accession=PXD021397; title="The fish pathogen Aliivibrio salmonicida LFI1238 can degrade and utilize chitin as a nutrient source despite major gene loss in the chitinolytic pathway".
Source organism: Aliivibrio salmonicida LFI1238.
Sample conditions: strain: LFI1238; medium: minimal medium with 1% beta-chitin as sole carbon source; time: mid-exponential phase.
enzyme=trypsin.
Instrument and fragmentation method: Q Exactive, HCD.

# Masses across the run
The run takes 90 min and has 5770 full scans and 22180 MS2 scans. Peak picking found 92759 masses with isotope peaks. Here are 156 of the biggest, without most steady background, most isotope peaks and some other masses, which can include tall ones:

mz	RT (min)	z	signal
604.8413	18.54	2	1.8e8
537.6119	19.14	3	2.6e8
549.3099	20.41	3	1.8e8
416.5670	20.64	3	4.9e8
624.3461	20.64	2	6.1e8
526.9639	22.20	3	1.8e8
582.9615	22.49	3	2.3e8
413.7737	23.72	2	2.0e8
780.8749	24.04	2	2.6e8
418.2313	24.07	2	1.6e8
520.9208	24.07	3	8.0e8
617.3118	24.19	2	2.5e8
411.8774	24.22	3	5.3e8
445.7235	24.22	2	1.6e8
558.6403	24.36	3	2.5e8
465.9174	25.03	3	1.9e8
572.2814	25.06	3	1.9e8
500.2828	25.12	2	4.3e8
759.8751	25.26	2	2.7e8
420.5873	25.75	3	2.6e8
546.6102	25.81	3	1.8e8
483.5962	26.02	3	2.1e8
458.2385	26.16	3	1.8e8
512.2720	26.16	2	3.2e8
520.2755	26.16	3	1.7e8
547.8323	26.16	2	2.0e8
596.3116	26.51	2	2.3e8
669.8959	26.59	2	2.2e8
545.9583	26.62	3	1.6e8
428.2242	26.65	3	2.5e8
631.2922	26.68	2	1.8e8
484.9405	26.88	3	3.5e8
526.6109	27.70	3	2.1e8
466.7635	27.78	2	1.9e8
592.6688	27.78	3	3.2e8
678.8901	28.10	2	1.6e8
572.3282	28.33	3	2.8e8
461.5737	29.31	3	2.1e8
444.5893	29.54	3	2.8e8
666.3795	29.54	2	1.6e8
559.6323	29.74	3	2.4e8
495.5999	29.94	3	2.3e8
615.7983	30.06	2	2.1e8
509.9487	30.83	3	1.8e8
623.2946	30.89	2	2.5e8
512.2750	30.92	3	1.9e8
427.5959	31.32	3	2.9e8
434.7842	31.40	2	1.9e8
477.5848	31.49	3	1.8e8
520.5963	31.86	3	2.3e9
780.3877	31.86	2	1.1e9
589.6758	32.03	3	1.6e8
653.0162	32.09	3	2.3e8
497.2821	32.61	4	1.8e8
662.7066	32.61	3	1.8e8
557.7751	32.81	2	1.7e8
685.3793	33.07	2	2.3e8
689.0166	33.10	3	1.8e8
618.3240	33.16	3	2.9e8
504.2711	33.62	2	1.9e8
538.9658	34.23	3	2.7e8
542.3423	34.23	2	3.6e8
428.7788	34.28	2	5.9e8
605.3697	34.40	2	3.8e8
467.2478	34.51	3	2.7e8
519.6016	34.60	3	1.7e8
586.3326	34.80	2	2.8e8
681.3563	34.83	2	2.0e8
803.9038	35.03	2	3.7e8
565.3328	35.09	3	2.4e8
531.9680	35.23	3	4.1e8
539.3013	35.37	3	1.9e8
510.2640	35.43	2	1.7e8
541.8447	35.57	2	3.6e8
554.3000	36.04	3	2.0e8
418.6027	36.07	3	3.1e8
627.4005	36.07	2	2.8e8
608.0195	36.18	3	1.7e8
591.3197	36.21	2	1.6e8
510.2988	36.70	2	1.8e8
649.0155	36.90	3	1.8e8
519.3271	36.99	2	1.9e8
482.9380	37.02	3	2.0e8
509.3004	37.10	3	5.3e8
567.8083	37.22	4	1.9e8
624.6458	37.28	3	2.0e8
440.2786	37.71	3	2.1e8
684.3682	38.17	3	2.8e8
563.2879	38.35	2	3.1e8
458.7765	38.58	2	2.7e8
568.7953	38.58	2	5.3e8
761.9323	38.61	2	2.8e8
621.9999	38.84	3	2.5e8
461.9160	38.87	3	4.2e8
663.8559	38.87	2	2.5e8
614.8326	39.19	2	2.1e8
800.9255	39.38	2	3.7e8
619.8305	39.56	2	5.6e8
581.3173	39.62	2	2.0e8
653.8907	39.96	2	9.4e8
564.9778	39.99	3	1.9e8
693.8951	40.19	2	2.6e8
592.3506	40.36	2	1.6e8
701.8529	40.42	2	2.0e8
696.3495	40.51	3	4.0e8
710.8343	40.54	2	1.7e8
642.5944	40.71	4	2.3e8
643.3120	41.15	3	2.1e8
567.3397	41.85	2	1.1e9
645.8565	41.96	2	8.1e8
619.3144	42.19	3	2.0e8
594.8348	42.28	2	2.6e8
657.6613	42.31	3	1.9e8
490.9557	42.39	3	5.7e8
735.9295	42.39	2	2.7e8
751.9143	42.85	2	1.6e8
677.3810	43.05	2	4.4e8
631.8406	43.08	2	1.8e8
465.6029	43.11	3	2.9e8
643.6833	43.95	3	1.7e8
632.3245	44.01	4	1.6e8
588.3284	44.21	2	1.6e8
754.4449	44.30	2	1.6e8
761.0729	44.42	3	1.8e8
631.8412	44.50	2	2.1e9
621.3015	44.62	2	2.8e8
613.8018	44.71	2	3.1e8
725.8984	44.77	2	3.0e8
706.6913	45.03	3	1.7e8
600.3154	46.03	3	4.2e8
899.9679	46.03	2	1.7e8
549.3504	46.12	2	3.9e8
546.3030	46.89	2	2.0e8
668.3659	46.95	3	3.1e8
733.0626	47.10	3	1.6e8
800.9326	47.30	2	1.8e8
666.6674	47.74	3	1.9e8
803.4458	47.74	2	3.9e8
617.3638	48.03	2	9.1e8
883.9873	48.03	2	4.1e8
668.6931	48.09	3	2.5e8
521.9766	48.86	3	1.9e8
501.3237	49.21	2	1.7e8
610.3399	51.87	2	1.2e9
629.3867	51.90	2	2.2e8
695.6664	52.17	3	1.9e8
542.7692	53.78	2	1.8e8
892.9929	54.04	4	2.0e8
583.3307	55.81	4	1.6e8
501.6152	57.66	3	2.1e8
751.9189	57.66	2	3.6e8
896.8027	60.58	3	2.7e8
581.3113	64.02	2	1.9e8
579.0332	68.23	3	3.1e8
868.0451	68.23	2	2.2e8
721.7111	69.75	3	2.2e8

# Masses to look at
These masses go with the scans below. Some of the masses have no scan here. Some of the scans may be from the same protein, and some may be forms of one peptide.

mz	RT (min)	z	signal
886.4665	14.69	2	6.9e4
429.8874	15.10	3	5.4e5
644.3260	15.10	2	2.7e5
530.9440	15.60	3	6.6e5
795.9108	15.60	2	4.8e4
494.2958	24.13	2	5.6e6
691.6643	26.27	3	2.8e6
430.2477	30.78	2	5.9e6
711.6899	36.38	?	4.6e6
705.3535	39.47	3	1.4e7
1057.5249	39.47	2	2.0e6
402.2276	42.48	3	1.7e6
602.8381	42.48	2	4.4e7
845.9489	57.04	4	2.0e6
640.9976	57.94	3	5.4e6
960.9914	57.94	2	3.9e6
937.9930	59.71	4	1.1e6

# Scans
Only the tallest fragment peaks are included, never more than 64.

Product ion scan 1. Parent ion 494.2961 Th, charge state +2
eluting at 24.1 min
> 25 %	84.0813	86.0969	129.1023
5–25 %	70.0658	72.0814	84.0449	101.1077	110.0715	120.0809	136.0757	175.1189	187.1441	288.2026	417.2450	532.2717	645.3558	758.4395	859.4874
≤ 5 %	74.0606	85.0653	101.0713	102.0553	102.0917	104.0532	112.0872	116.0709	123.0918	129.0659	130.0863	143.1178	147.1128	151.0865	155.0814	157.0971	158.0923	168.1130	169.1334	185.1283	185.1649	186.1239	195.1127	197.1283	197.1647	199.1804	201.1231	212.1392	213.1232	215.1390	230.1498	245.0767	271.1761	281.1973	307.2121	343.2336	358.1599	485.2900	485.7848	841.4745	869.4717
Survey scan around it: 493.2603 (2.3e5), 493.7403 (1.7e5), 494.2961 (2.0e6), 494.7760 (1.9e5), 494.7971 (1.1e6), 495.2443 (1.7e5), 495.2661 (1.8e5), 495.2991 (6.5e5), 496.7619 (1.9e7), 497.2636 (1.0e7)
Top hit: KTLIDELR [about even] / KTIIDELR [about even]
Source protein: oligopeptidase A (prlC, B6EP81)
Ions assigned, taking the likeliest candidate: 74.0606 [Imm-T], 84.0449 [Imm-E-H2O], 84.0813 [Imm-K-NH3], 86.0969 [Imm-L/I], 101.1077 [a1], 102.0553 [Imm-E], 112.0872 [Imm-R-NH3], 158.0923 [y1-NH3], 175.1189 [y1], 212.1392 [b2-H2O], 213.1232 [b2-NH3], 230.1498 [b2], 271.1761 [y2-NH3], 288.2026 [y2], 343.2336 [b3], 358.1599 [IDE internal], 417.2450 [y3], 485.2900 [precursor-H2O^2], 485.7848 [precursor-NH3^2], 532.2717 [y4], 645.3558 [y5], 758.4395 [y6], 841.4745 [y7-H2O], 859.4874 [y7]

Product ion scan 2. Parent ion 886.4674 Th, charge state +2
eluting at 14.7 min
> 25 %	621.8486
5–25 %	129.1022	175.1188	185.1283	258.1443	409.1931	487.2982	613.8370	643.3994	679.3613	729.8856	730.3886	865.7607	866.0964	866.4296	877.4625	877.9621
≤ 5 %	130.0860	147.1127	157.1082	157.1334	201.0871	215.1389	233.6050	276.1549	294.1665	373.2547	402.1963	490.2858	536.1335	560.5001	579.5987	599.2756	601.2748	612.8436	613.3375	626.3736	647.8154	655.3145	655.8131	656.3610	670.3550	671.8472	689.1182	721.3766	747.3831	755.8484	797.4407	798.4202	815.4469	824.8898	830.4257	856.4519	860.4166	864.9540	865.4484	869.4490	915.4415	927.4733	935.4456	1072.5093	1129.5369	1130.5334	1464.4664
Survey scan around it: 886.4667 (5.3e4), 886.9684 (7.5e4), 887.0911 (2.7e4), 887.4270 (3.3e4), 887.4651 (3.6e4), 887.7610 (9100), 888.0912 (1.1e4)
Top hit: unassigned

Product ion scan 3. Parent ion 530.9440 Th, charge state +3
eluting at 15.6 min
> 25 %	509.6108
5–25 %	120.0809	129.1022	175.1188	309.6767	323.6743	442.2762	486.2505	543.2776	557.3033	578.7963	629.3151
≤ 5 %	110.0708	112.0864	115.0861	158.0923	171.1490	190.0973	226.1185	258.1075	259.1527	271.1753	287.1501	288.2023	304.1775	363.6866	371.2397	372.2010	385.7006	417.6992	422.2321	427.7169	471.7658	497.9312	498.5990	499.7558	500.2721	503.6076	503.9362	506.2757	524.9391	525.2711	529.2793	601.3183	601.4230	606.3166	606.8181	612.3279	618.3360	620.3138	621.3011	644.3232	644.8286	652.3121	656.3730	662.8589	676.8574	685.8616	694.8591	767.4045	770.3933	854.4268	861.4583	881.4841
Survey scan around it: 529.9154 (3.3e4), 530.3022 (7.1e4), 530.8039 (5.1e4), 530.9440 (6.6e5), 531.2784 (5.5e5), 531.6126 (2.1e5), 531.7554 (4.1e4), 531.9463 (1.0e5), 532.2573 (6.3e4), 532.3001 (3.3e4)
Top hit: FRGREPQVDAM(ox)LR [almost certain]
Source protein: oligopeptidase A (prlC, B6EP81)
Ions assigned: 112.0864 [Imm-R-NH3], 120.0809 [Imm-F], 158.0923 [y1-NH3], 175.1188 [y1], 259.1527 [b4^2], 271.1753 [y2-NH3], 287.1501 [b2-NH3], 288.2023 [y2], 304.1775 [b2], 323.6743 [b5^2], 363.6866 [b6-NH3^2], 371.2397 [y3-CH4SO], 372.2010 [b6^2], 427.7169 [b7-NH3^2], 442.2762 [y4-CH4SO], 500.2721 [b4-NH3], 506.2757 [y4], 509.6108 [precursor-CH4SO^3], 524.9391 [precursor-H2O^3], 525.2711 [precursor-NH3^3], 543.2776 [b9^2], 557.3033 [y5-CH4SO], 578.7963 [b10^2], 612.3279 [y11-CH4SO^2], 621.3011 [y5], 629.3151 [b5-NH3], 644.3232 [y11^2], 644.8286 [y11^2 13C], 652.3121 [b11^2], 656.3730 [y6-CH4SO], 854.4268 [b7-NH3], 881.4841 [y8-CH4SO]

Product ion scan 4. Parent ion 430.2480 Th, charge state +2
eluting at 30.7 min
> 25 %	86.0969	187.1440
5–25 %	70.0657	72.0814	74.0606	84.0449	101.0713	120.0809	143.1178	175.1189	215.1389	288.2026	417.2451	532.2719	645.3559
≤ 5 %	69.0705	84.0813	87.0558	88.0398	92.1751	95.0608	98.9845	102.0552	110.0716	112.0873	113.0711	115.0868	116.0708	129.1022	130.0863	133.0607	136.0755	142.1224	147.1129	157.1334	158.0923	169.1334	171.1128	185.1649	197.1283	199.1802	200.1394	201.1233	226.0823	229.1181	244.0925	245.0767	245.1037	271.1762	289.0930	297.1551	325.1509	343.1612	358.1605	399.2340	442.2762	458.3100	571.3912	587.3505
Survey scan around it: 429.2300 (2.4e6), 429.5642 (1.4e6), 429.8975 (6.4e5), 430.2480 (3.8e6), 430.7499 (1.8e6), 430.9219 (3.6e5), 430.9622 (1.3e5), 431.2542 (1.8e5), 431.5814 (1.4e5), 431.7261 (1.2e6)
Top hit: TIIDELR [about even] / TLIDELR [about even]
Source protein: oligopeptidase A (prlC, B6EP81)
Ions assigned, taking the likeliest candidate: 74.0606 [a1], 84.0449 [Imm-E-H2O], 86.0969 [Imm-L/I], 88.0398 [Imm-D], 102.0552 [Imm-E], 112.0873 [Imm-R-NH3], 158.0923 [y1-NH3], 175.1189 [y1], 187.1440 [a2], 197.1283 [b2-H2O], 201.1233 [ID-CO internal], 215.1389 [b2], 229.1181 [ID internal], 245.0767 [DE internal], 271.1762 [y2-NH3], 288.2026 [y2], 358.1605 [IDE internal], 399.2340 [y3-H2O], 417.2451 [y3], 532.2719 [y4], 645.3559 [y5]

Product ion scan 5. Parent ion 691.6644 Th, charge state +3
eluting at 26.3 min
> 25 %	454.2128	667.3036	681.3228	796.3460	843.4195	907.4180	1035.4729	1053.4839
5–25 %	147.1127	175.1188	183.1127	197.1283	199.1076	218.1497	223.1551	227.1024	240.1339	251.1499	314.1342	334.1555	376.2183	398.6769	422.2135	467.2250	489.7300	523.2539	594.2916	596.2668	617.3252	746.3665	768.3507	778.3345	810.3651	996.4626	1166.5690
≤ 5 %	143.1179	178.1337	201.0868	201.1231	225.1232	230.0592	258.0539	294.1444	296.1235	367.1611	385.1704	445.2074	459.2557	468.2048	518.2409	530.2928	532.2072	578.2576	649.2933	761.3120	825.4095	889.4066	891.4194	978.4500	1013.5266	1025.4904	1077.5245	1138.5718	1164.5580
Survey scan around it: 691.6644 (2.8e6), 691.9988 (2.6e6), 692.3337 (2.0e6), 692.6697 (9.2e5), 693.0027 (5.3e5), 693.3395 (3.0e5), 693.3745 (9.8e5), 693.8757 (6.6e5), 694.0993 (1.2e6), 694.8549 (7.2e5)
Top hit: HITDEAELSGLPESAM(ox)SAAK [almost certain]
Source protein: oligopeptidase A (prlC, B6EP81)
Ions assigned: 147.1127 [y1], 199.1076 [PE-CO internal], 201.0868 [EA internal], 201.1231 [y2-NH3], 218.1497 [y2], 223.1551 [a2], 227.1024 [PE internal], 251.1499 [b2], 296.1235 [PES-H2O internal], 314.1342 [PES internal], 334.1555 [b6^2], 376.2183 [y4], 385.1704 [PESA internal], 398.6769 [b7^2], 422.2135 [y9-CH4SO^2], 445.2074 [y9-H2O^2], 454.2128 [y9^2], 459.2557 [y5-CH4SO], 467.2250 [b4], 489.7300 [b9-H2O^2], 518.2409 [b10-H2O^2], 523.2539 [y5], 530.2928 [y6-CH4SO], 532.2072 [PESAM(ox) internal], 578.2576 [b5-H2O], 594.2916 [y6], 596.2668 [b5], 617.3252 [y7-CH4SO], 649.2933 [b6-H2O], 667.3036 [b6], 681.3228 [y7], 746.3665 [y8-CH4SO], 768.3507 [a7], 778.3345 [b7-H2O], 796.3460 [b7], 810.3651 [y8], 843.4195 [y9-CH4SO], 889.4066 [y9-H2O], 891.4194 [b8-H2O], 907.4180 [y9], 978.4500 [b9-H2O], 996.4626 [b9], 1013.5266 [y11-CH4SO], 1025.4904 [a10], 1035.4729 [b10-H2O], 1053.4839 [b10], 1077.5245 [y11], 1138.5718 [a11], 1164.5580 [y12], 1166.5690 [b11]

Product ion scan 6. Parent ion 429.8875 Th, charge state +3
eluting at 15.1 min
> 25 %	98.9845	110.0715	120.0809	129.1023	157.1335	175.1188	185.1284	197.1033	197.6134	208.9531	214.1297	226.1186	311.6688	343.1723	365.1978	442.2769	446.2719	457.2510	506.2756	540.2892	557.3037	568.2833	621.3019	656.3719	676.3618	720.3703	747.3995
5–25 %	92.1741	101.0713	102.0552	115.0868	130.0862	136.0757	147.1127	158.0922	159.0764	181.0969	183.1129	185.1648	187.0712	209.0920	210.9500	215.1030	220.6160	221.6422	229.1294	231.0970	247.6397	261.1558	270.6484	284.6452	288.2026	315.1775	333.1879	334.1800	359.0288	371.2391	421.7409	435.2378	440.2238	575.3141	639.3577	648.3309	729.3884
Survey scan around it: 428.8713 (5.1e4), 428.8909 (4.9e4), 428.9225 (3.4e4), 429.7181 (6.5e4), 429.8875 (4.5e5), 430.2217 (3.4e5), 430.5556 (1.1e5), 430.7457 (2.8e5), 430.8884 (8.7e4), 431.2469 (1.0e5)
Against scan 3, this peptide measures about 303.17 Da lighter. The peaks in common include that scan's y1, y2, y4 and y5. Moved by the same mass, divided by the ion's charge: that scan's b6^2 to 220.6160 (b4^2 here).
Top hit: GREPQVDAM(ox)LR [almost certain]
Source protein: oligopeptidase A (prlC, B6EP81)
Ions assigned: 101.0713 [Imm-Q], 102.0552 [Imm-E], 158.0922 [y1-NH3], 175.1188 [y1], 197.1033 [b2-NH3], 214.1297 [b2], 220.6160 [b4^2], 284.6452 [b5^2], 288.2026 [y2], 315.1775 [a3], 334.1800 [b6^2], 343.1723 [b3], 371.2391 [y3-CH4SO], 435.2378 [y3], 440.2238 [b4], 442.2769 [y4-CH4SO], 506.2756 [y4], 540.2892 [a5], 557.3037 [y5-CH4SO], 568.2833 [b5], 621.3019 [y5], 656.3719 [y6-CH4SO], 720.3703 [y6]

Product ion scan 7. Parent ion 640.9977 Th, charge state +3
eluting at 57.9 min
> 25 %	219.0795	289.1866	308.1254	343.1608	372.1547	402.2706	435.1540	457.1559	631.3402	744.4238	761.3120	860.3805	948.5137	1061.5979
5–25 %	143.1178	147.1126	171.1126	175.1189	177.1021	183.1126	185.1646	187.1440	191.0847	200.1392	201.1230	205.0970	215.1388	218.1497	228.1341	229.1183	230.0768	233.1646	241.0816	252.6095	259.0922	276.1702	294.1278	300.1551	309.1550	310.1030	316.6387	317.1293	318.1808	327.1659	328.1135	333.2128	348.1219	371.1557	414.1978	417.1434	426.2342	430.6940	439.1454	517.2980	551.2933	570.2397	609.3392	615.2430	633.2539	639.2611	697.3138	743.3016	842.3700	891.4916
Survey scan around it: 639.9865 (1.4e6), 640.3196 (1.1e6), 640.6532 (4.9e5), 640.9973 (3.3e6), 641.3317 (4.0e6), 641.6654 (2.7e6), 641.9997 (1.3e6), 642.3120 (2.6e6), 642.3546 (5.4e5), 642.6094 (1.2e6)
Top hit: M(ox)AESPTQVLGFLNDLAAK [almost certain]
Source protein: oligopeptidase A (prlC, B6EP81)
Ions assigned: 143.1178 [LG-CO internal], 147.1126 [y1], 171.1126 [LG internal], 177.1021 [GF-CO internal], 191.0847 [a2], 200.1392 [y2-H2O], 201.1230 [y2-NH3], 205.0970 [GF internal], 218.1497 [y2], 219.0795 [b2], 228.1341 [QV internal], 229.1183 [DL internal], 230.0768 [ND internal], 289.1866 [y3], 300.1551 [DLA internal], 309.1550 [PTQ-H2O internal], 318.1808 [LGF internal], 327.1659 [PTQ internal], 343.1608 [LND internal], 348.1219 [b3], 371.1557 [b4-CH4SO], 402.2706 [y4], 414.1978 [SPTQ internal], 417.1434 [b4-H2O], 426.2342 [PTQV internal], 435.1540 [b4], 517.2980 [y5], 615.2430 [b6-H2O], 631.3402 [y6], 633.2539 [b6], 697.3138 [b7-CH4SO], 743.3016 [b7-H2O], 744.4238 [y7], 761.3120 [b7], 842.3700 [b8-H2O], 860.3805 [b8], 891.4916 [y8], 948.5137 [y9], 1061.5979 [y10]

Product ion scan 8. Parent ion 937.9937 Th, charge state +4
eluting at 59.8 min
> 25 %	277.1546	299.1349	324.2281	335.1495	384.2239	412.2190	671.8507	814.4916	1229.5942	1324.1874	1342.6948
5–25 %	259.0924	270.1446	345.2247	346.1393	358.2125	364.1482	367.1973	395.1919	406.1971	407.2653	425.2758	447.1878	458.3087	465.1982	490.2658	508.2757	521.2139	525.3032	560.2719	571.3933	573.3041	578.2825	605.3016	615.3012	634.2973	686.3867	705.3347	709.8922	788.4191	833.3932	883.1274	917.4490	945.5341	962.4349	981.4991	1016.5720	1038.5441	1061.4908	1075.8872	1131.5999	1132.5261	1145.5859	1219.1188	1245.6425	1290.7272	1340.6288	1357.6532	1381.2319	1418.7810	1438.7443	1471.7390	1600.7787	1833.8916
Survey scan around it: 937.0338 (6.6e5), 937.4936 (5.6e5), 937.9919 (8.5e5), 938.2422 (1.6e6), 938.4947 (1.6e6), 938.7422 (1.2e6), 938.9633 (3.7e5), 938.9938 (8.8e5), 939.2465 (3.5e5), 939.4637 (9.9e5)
Top hit: SNPLLTFTDLPLFSQIKPEHIQPAVEQAIADC(cam)R [almost certain]
Source protein: oligopeptidase A (prlC, B6EP81)
Ions assigned: 299.1349 [b3], 324.2281 [PLL internal], 335.1495 [y2], 346.1393 [FTD-H2O internal], 358.2125 [PLF internal], 364.1482 [FTD internal], 384.2239 [a4], 395.1919 [b4-NH3], 412.2190 [b4], 425.2758 [PLLT internal], 465.1982 [TFTD internal], 508.2757 [b5-NH3], 521.2139 [y4], 525.3032 [b5], 573.3041 [PLFSQ internal], 605.3016 [PEHIQ internal], 615.3012 [y11^2], 634.2973 [y5], 686.3867 [PLFSQI internal], 705.3347 [y6], 833.3932 [y7], 883.1274 [y23^3], 917.4490 [y16^2], 962.4349 [y8], 981.4991 [y17^2], 1131.5999 [b20-NH3^2], 1145.5859 [y20^2], 1219.1188 [y21^2], 1229.5942 [y11], 1324.1874 [y23^2], 1340.6288 [y12-NH3], 1357.6532 [y12], 1833.8916 [y16]

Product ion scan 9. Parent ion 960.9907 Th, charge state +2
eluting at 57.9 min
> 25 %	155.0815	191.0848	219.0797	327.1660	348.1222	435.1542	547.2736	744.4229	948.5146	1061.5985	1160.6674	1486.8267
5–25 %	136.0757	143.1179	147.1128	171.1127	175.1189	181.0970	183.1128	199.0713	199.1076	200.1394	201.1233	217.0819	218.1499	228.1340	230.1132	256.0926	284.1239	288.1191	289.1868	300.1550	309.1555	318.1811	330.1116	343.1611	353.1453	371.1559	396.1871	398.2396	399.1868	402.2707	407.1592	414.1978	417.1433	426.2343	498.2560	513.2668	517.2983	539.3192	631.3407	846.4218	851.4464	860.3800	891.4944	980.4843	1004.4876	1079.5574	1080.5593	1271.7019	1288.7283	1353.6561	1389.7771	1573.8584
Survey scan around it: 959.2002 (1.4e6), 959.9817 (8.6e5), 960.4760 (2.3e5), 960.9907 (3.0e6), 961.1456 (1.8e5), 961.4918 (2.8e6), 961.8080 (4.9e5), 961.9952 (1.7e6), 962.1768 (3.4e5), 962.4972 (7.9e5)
Same neutral mass as scan 7, at another charge and at about the same time. Recurring here: that scan's y3, y4, y5, y6, y7, y8, y9 and y10.
Top hit: M(ox)AESPTQVLGFLNDLAAK [almost certain]
Source protein: oligopeptidase A (prlC, B6EP81)
Ions assigned: 143.1179 [LG-CO internal], 147.1128 [y1], 155.0815 [b2-CH4SO], 171.1127 [LG internal], 181.0970 [PT-H2O internal], 191.0848 [a2], 199.0713 [ES-H2O internal], 199.1076 [PT internal], 200.1394 [y2-H2O], 201.1233 [y2-NH3], 217.0819 [ES internal], 218.1499 [y2], 219.0797 [b2], 228.1340 [QV internal], 230.1132 [TQ internal], 284.1239 [b3-CH4SO], 288.1191 [AES internal], 289.1868 [y3], 300.1550 [DLA internal], 309.1555 [PTQ-H2O internal], 318.1811 [LGF internal], 327.1660 [PTQ internal], 330.1116 [b3-H2O], 343.1611 [LND internal], 348.1222 [b3], 371.1559 [b4-CH4SO], 398.2396 [QVLG internal], 402.2707 [y4], 407.1592 [a4], 414.1978 [SPTQ internal], 417.1433 [b4-H2O], 426.2343 [PTQV internal], 435.1542 [b4], 517.2983 [y5], 539.3192 [PTQVL internal], 631.3407 [y6], 744.4229 [y7], 860.3800 [b8], 891.4944 [y8], 948.5146 [y9], 1061.5985 [y10], 1160.6674 [y11], 1271.7019 [y12-NH3], 1288.7283 [y12], 1389.7771 [y13], 1486.8267 [y14], 1573.8584 [y15]

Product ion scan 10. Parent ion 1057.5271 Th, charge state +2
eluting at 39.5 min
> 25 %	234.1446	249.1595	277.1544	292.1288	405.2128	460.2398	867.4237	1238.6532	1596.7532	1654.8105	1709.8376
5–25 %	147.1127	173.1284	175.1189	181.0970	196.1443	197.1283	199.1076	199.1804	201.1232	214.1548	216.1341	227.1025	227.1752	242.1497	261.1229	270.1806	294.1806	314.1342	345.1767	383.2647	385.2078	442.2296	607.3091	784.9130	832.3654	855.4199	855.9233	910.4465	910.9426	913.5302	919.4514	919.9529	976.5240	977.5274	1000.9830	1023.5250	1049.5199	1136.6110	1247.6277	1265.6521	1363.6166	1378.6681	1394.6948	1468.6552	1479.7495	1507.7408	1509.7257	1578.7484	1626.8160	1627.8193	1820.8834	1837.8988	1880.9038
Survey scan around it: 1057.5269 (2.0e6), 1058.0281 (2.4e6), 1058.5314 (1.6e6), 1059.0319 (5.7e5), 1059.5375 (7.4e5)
Top hit: LYQISDEELRPYFPESK [almost certain]
Source protein: oligopeptidase A (prlC, B6EP81)
Ions assigned: 147.1127 [y1], 173.1284 [IS-CO internal], 199.1076 [PE-CO internal], 201.1232 [IS internal], 214.1548 [QI-CO internal], 216.1341 [y2-H2O], 227.1025 [PE internal], 234.1446 [y2], 242.1497 [QI internal], 249.1595 [a2], 261.1229 [PY internal], 277.1544 [b2], 292.1288 [YQ internal], 314.1342 [PES internal], 345.1767 [y3-H2O], 405.2128 [b3], 442.2296 [y4-H2O], 460.2398 [y4], 607.3091 [y5], 832.3654 [b7-NH3], 855.4199 [y14^2], 855.9233 [y14^2 13C], 867.4237 [y7], 910.4465 [y15-H2O^2], 910.9426 [y15-NH3^2], 919.4514 [y15^2], 919.9529 [y15^2 13C], 1000.9830 [y16^2], 1023.5250 [y8], 1136.6110 [y9], 1247.6277 [b10], 1265.6521 [y10], 1394.6948 [y11], 1479.7495 [a12], 1507.7408 [b12], 1509.7257 [y12], 1578.7484 [y13-H2O], 1596.7532 [y13], 1626.8160 [a13], 1627.8193 [a13 13C], 1654.8105 [b13], 1709.8376 [y14], 1820.8834 [y15-NH3], 1837.8988 [y15], 1880.9038 [b15]

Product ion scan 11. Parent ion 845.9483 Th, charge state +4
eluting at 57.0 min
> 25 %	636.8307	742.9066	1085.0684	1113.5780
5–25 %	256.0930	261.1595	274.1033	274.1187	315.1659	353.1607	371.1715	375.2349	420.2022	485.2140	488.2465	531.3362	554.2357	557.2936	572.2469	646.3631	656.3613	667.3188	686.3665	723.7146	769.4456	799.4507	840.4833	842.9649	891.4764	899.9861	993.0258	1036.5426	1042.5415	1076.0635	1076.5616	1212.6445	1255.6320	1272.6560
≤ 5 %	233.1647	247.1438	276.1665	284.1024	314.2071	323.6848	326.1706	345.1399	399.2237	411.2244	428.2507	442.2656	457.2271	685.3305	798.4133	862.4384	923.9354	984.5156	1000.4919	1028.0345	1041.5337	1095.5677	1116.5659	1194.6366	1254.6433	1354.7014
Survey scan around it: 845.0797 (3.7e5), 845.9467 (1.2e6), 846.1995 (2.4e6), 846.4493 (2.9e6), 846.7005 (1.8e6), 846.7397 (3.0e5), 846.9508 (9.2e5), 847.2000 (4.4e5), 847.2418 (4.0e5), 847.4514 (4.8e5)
Top hit: AKIEDVLASDAVPSWNSIIVPLAETDDRLSR [almost certain]
Source protein: oligopeptidase A (prlC, B6EP81)
Ions assigned: 256.0930 [ASD-H2O internal], 274.1033 [ASD internal], 274.1187 [SW internal], 314.2071 [SII internal], 315.1659 [NSI internal], 323.6848 [y5^2], 345.1399 [ASDA internal], 353.1607 [PSW-H2O internal], 371.1715 [PSW internal], 375.2349 [y3], 399.2237 [DVLA internal], 411.2244 [PLAE internal], 428.2507 [NSII internal], 442.2656 [b4], 457.2271 [IEDV internal], 485.2140 [PSWN internal], 531.3362 [y4], 557.2936 [b5], 572.2469 [PSWNS internal], 636.8307 [y11^2], 646.3631 [y5], 656.3613 [b6], 685.3305 [PSWNSI internal], 686.3665 [y12^2], 723.7146 [y19^3], 742.9066 [y13^2], 769.4456 [b7], 799.4507 [y14^2], 840.4833 [b8], 842.9649 [y15^2], 862.4384 [y7], 891.4764 [y16-NH3^2], 899.9861 [y16^2], 984.5156 [y17-NH3^2], 993.0258 [y17^2], 1028.0345 [y18-NH3^2], 1036.5426 [y18^2], 1042.5415 [b10], 1076.0635 [y19-H2O^2], 1076.5616 [y19-NH3^2], 1085.0684 [y19^2], 1095.5677 [b11-H2O], 1113.5780 [b11], 1194.6366 [b12-H2O], 1212.6445 [b12], 1254.6433 [y11-H2O], 1255.6320 [y11-NH3], 1272.6560 [y11], 1354.7014 [y12-NH3]

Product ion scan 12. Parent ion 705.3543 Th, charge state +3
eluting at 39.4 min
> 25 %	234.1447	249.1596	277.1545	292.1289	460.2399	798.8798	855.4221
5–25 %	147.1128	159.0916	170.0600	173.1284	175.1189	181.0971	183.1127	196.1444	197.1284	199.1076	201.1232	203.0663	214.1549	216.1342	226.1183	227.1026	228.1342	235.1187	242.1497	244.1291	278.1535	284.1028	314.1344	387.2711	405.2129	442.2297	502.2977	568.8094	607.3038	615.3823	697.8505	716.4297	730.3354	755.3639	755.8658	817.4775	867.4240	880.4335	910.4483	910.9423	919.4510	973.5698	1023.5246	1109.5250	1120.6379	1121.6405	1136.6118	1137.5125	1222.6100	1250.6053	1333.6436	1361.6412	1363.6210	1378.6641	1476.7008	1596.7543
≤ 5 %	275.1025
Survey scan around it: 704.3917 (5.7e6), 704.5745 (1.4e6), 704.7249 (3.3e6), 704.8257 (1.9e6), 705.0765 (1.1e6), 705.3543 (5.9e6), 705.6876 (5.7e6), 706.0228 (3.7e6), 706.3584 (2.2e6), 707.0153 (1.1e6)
Same neutral mass as scan 10, in a different charge state and at about the same time. The peaks in common include that scan's y4, y5, y7, y8, y9, y13, y14^2 and y15^2.
Top hit: LYQISDEELRPYFPESK [almost certain]
Source protein: oligopeptidase A (prlC, B6EP81)
Ions assigned: 147.1128 [y1], 173.1284 [IS-CO internal], 183.1127 [IS-H2O internal], 199.1076 [PE-CO internal], 201.1232 [IS internal], 203.0663 [SD internal], 214.1549 [QI-CO internal], 216.1342 [y2-H2O], 227.1026 [PE internal], 234.1447 [y2], 242.1497 [QI internal], 249.1596 [a2], 277.1545 [b2], 292.1289 [YQ internal], 314.1344 [PES internal], 405.2129 [b3], 442.2297 [y4-H2O], 460.2399 [y4], 568.8094 [y9^2], 607.3038 [y5], 697.8505 [y11^2], 755.3639 [y12^2], 755.8658 [y12^2 13C], 798.8798 [y13^2], 855.4221 [y14^2], 867.4240 [y7], 910.4483 [y15-H2O^2], 910.9423 [y15-NH3^2], 919.4510 [y15^2], 1023.5246 [y8], 1136.6118 [y9], 1596.7543 [y13]

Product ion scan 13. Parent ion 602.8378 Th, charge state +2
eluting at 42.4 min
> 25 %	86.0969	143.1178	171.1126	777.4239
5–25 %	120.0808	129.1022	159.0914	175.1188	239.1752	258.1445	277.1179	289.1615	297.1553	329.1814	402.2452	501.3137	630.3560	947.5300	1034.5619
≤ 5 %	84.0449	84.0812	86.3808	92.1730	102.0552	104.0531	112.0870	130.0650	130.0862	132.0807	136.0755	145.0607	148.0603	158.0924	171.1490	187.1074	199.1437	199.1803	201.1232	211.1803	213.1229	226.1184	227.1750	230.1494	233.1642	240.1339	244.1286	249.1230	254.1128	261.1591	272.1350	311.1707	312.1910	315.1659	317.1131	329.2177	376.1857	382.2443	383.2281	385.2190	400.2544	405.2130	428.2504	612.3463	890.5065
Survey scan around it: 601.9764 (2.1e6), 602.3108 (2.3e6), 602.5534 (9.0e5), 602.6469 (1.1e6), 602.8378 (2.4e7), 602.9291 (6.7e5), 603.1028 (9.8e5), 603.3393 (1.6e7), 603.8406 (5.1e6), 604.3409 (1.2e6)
Top hit: AVSGLFEVLNR [almost certain]
Source protein: oligopeptidase A (prlC, B6EP81)
Ions assigned: 84.0449 [Imm-E-H2O], 86.0969 [Imm-L/I], 102.0552 [Imm-E], 112.0870 [Imm-R-NH3], 120.0808 [Imm-F], 143.1178 [a2], 145.0607 [SG internal], 158.0924 [y1-NH3], 171.1126 [b2], 175.1188 [y1], 187.1074 [VS internal], 226.1184 [VSG-H2O internal], 230.1494 [a3], 233.1642 [LF-CO internal], 240.1339 [b3-H2O], 244.1286 [VSG internal], 249.1230 [FE-CO internal], 258.1445 [b3], 261.1591 [LF internal], 272.1350 [y2-NH3], 277.1179 [FE internal], 289.1615 [y2], 297.1553 [b4-H2O], 315.1659 [b4], 376.1857 [FEV internal], 385.2190 [y3-NH3], 400.2544 [a5], 402.2452 [y3], 405.2130 [SGLF internal], 428.2504 [b5], 501.3137 [y4], 612.3463 [y5-H2O], 630.3560 [y5], 777.4239 [y6], 890.5065 [y7], 947.5300 [y8], 1034.5619 [y9]

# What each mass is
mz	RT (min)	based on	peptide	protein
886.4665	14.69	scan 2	no label	-
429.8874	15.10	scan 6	GREPQVDAM(ox)LR	prlC
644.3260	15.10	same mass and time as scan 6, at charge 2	GREPQVDAM(ox)LR	prlC
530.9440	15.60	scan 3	FRGREPQVDAM(ox)LR	prlC
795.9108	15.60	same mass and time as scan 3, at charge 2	FRGREPQVDAM(ox)LR	prlC
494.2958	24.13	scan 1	KTLIDELR (I or L uncertain)	prlC
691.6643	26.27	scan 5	HITDEAELSGLPESAM(ox)SAAK	prlC
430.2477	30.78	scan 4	TIIDELR (I or L uncertain)	prlC
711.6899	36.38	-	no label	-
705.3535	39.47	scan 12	LYQISDEELRPYFPESK	prlC
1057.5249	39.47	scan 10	LYQISDEELRPYFPESK	prlC
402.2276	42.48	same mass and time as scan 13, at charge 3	AVSGLFEVLNR	prlC
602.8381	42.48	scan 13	AVSGLFEVLNR	prlC
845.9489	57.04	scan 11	AKIEDVLASDAVPSWNSIIVPLAETDDRLSR	prlC
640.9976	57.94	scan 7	M(ox)AESPTQVLGFLNDLAAK	prlC
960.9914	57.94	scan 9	M(ox)AESPTQVLGFLNDLAAK	prlC
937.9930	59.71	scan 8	SNPLLTFTDLPLFSQIKPEHIQPAVEQAIADC(cam)R	prlC

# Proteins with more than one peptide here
- Scans 1, 3, 4, 5, 6, 7, 8, 9, 10, 11, 12 and 13: 10 peptides of oligopeptidase A (prlC, B6EP81). These scans cover residues 2-65, 128-135, 180-199, 287-304, 345-372 and 662-674 of its 680 residues.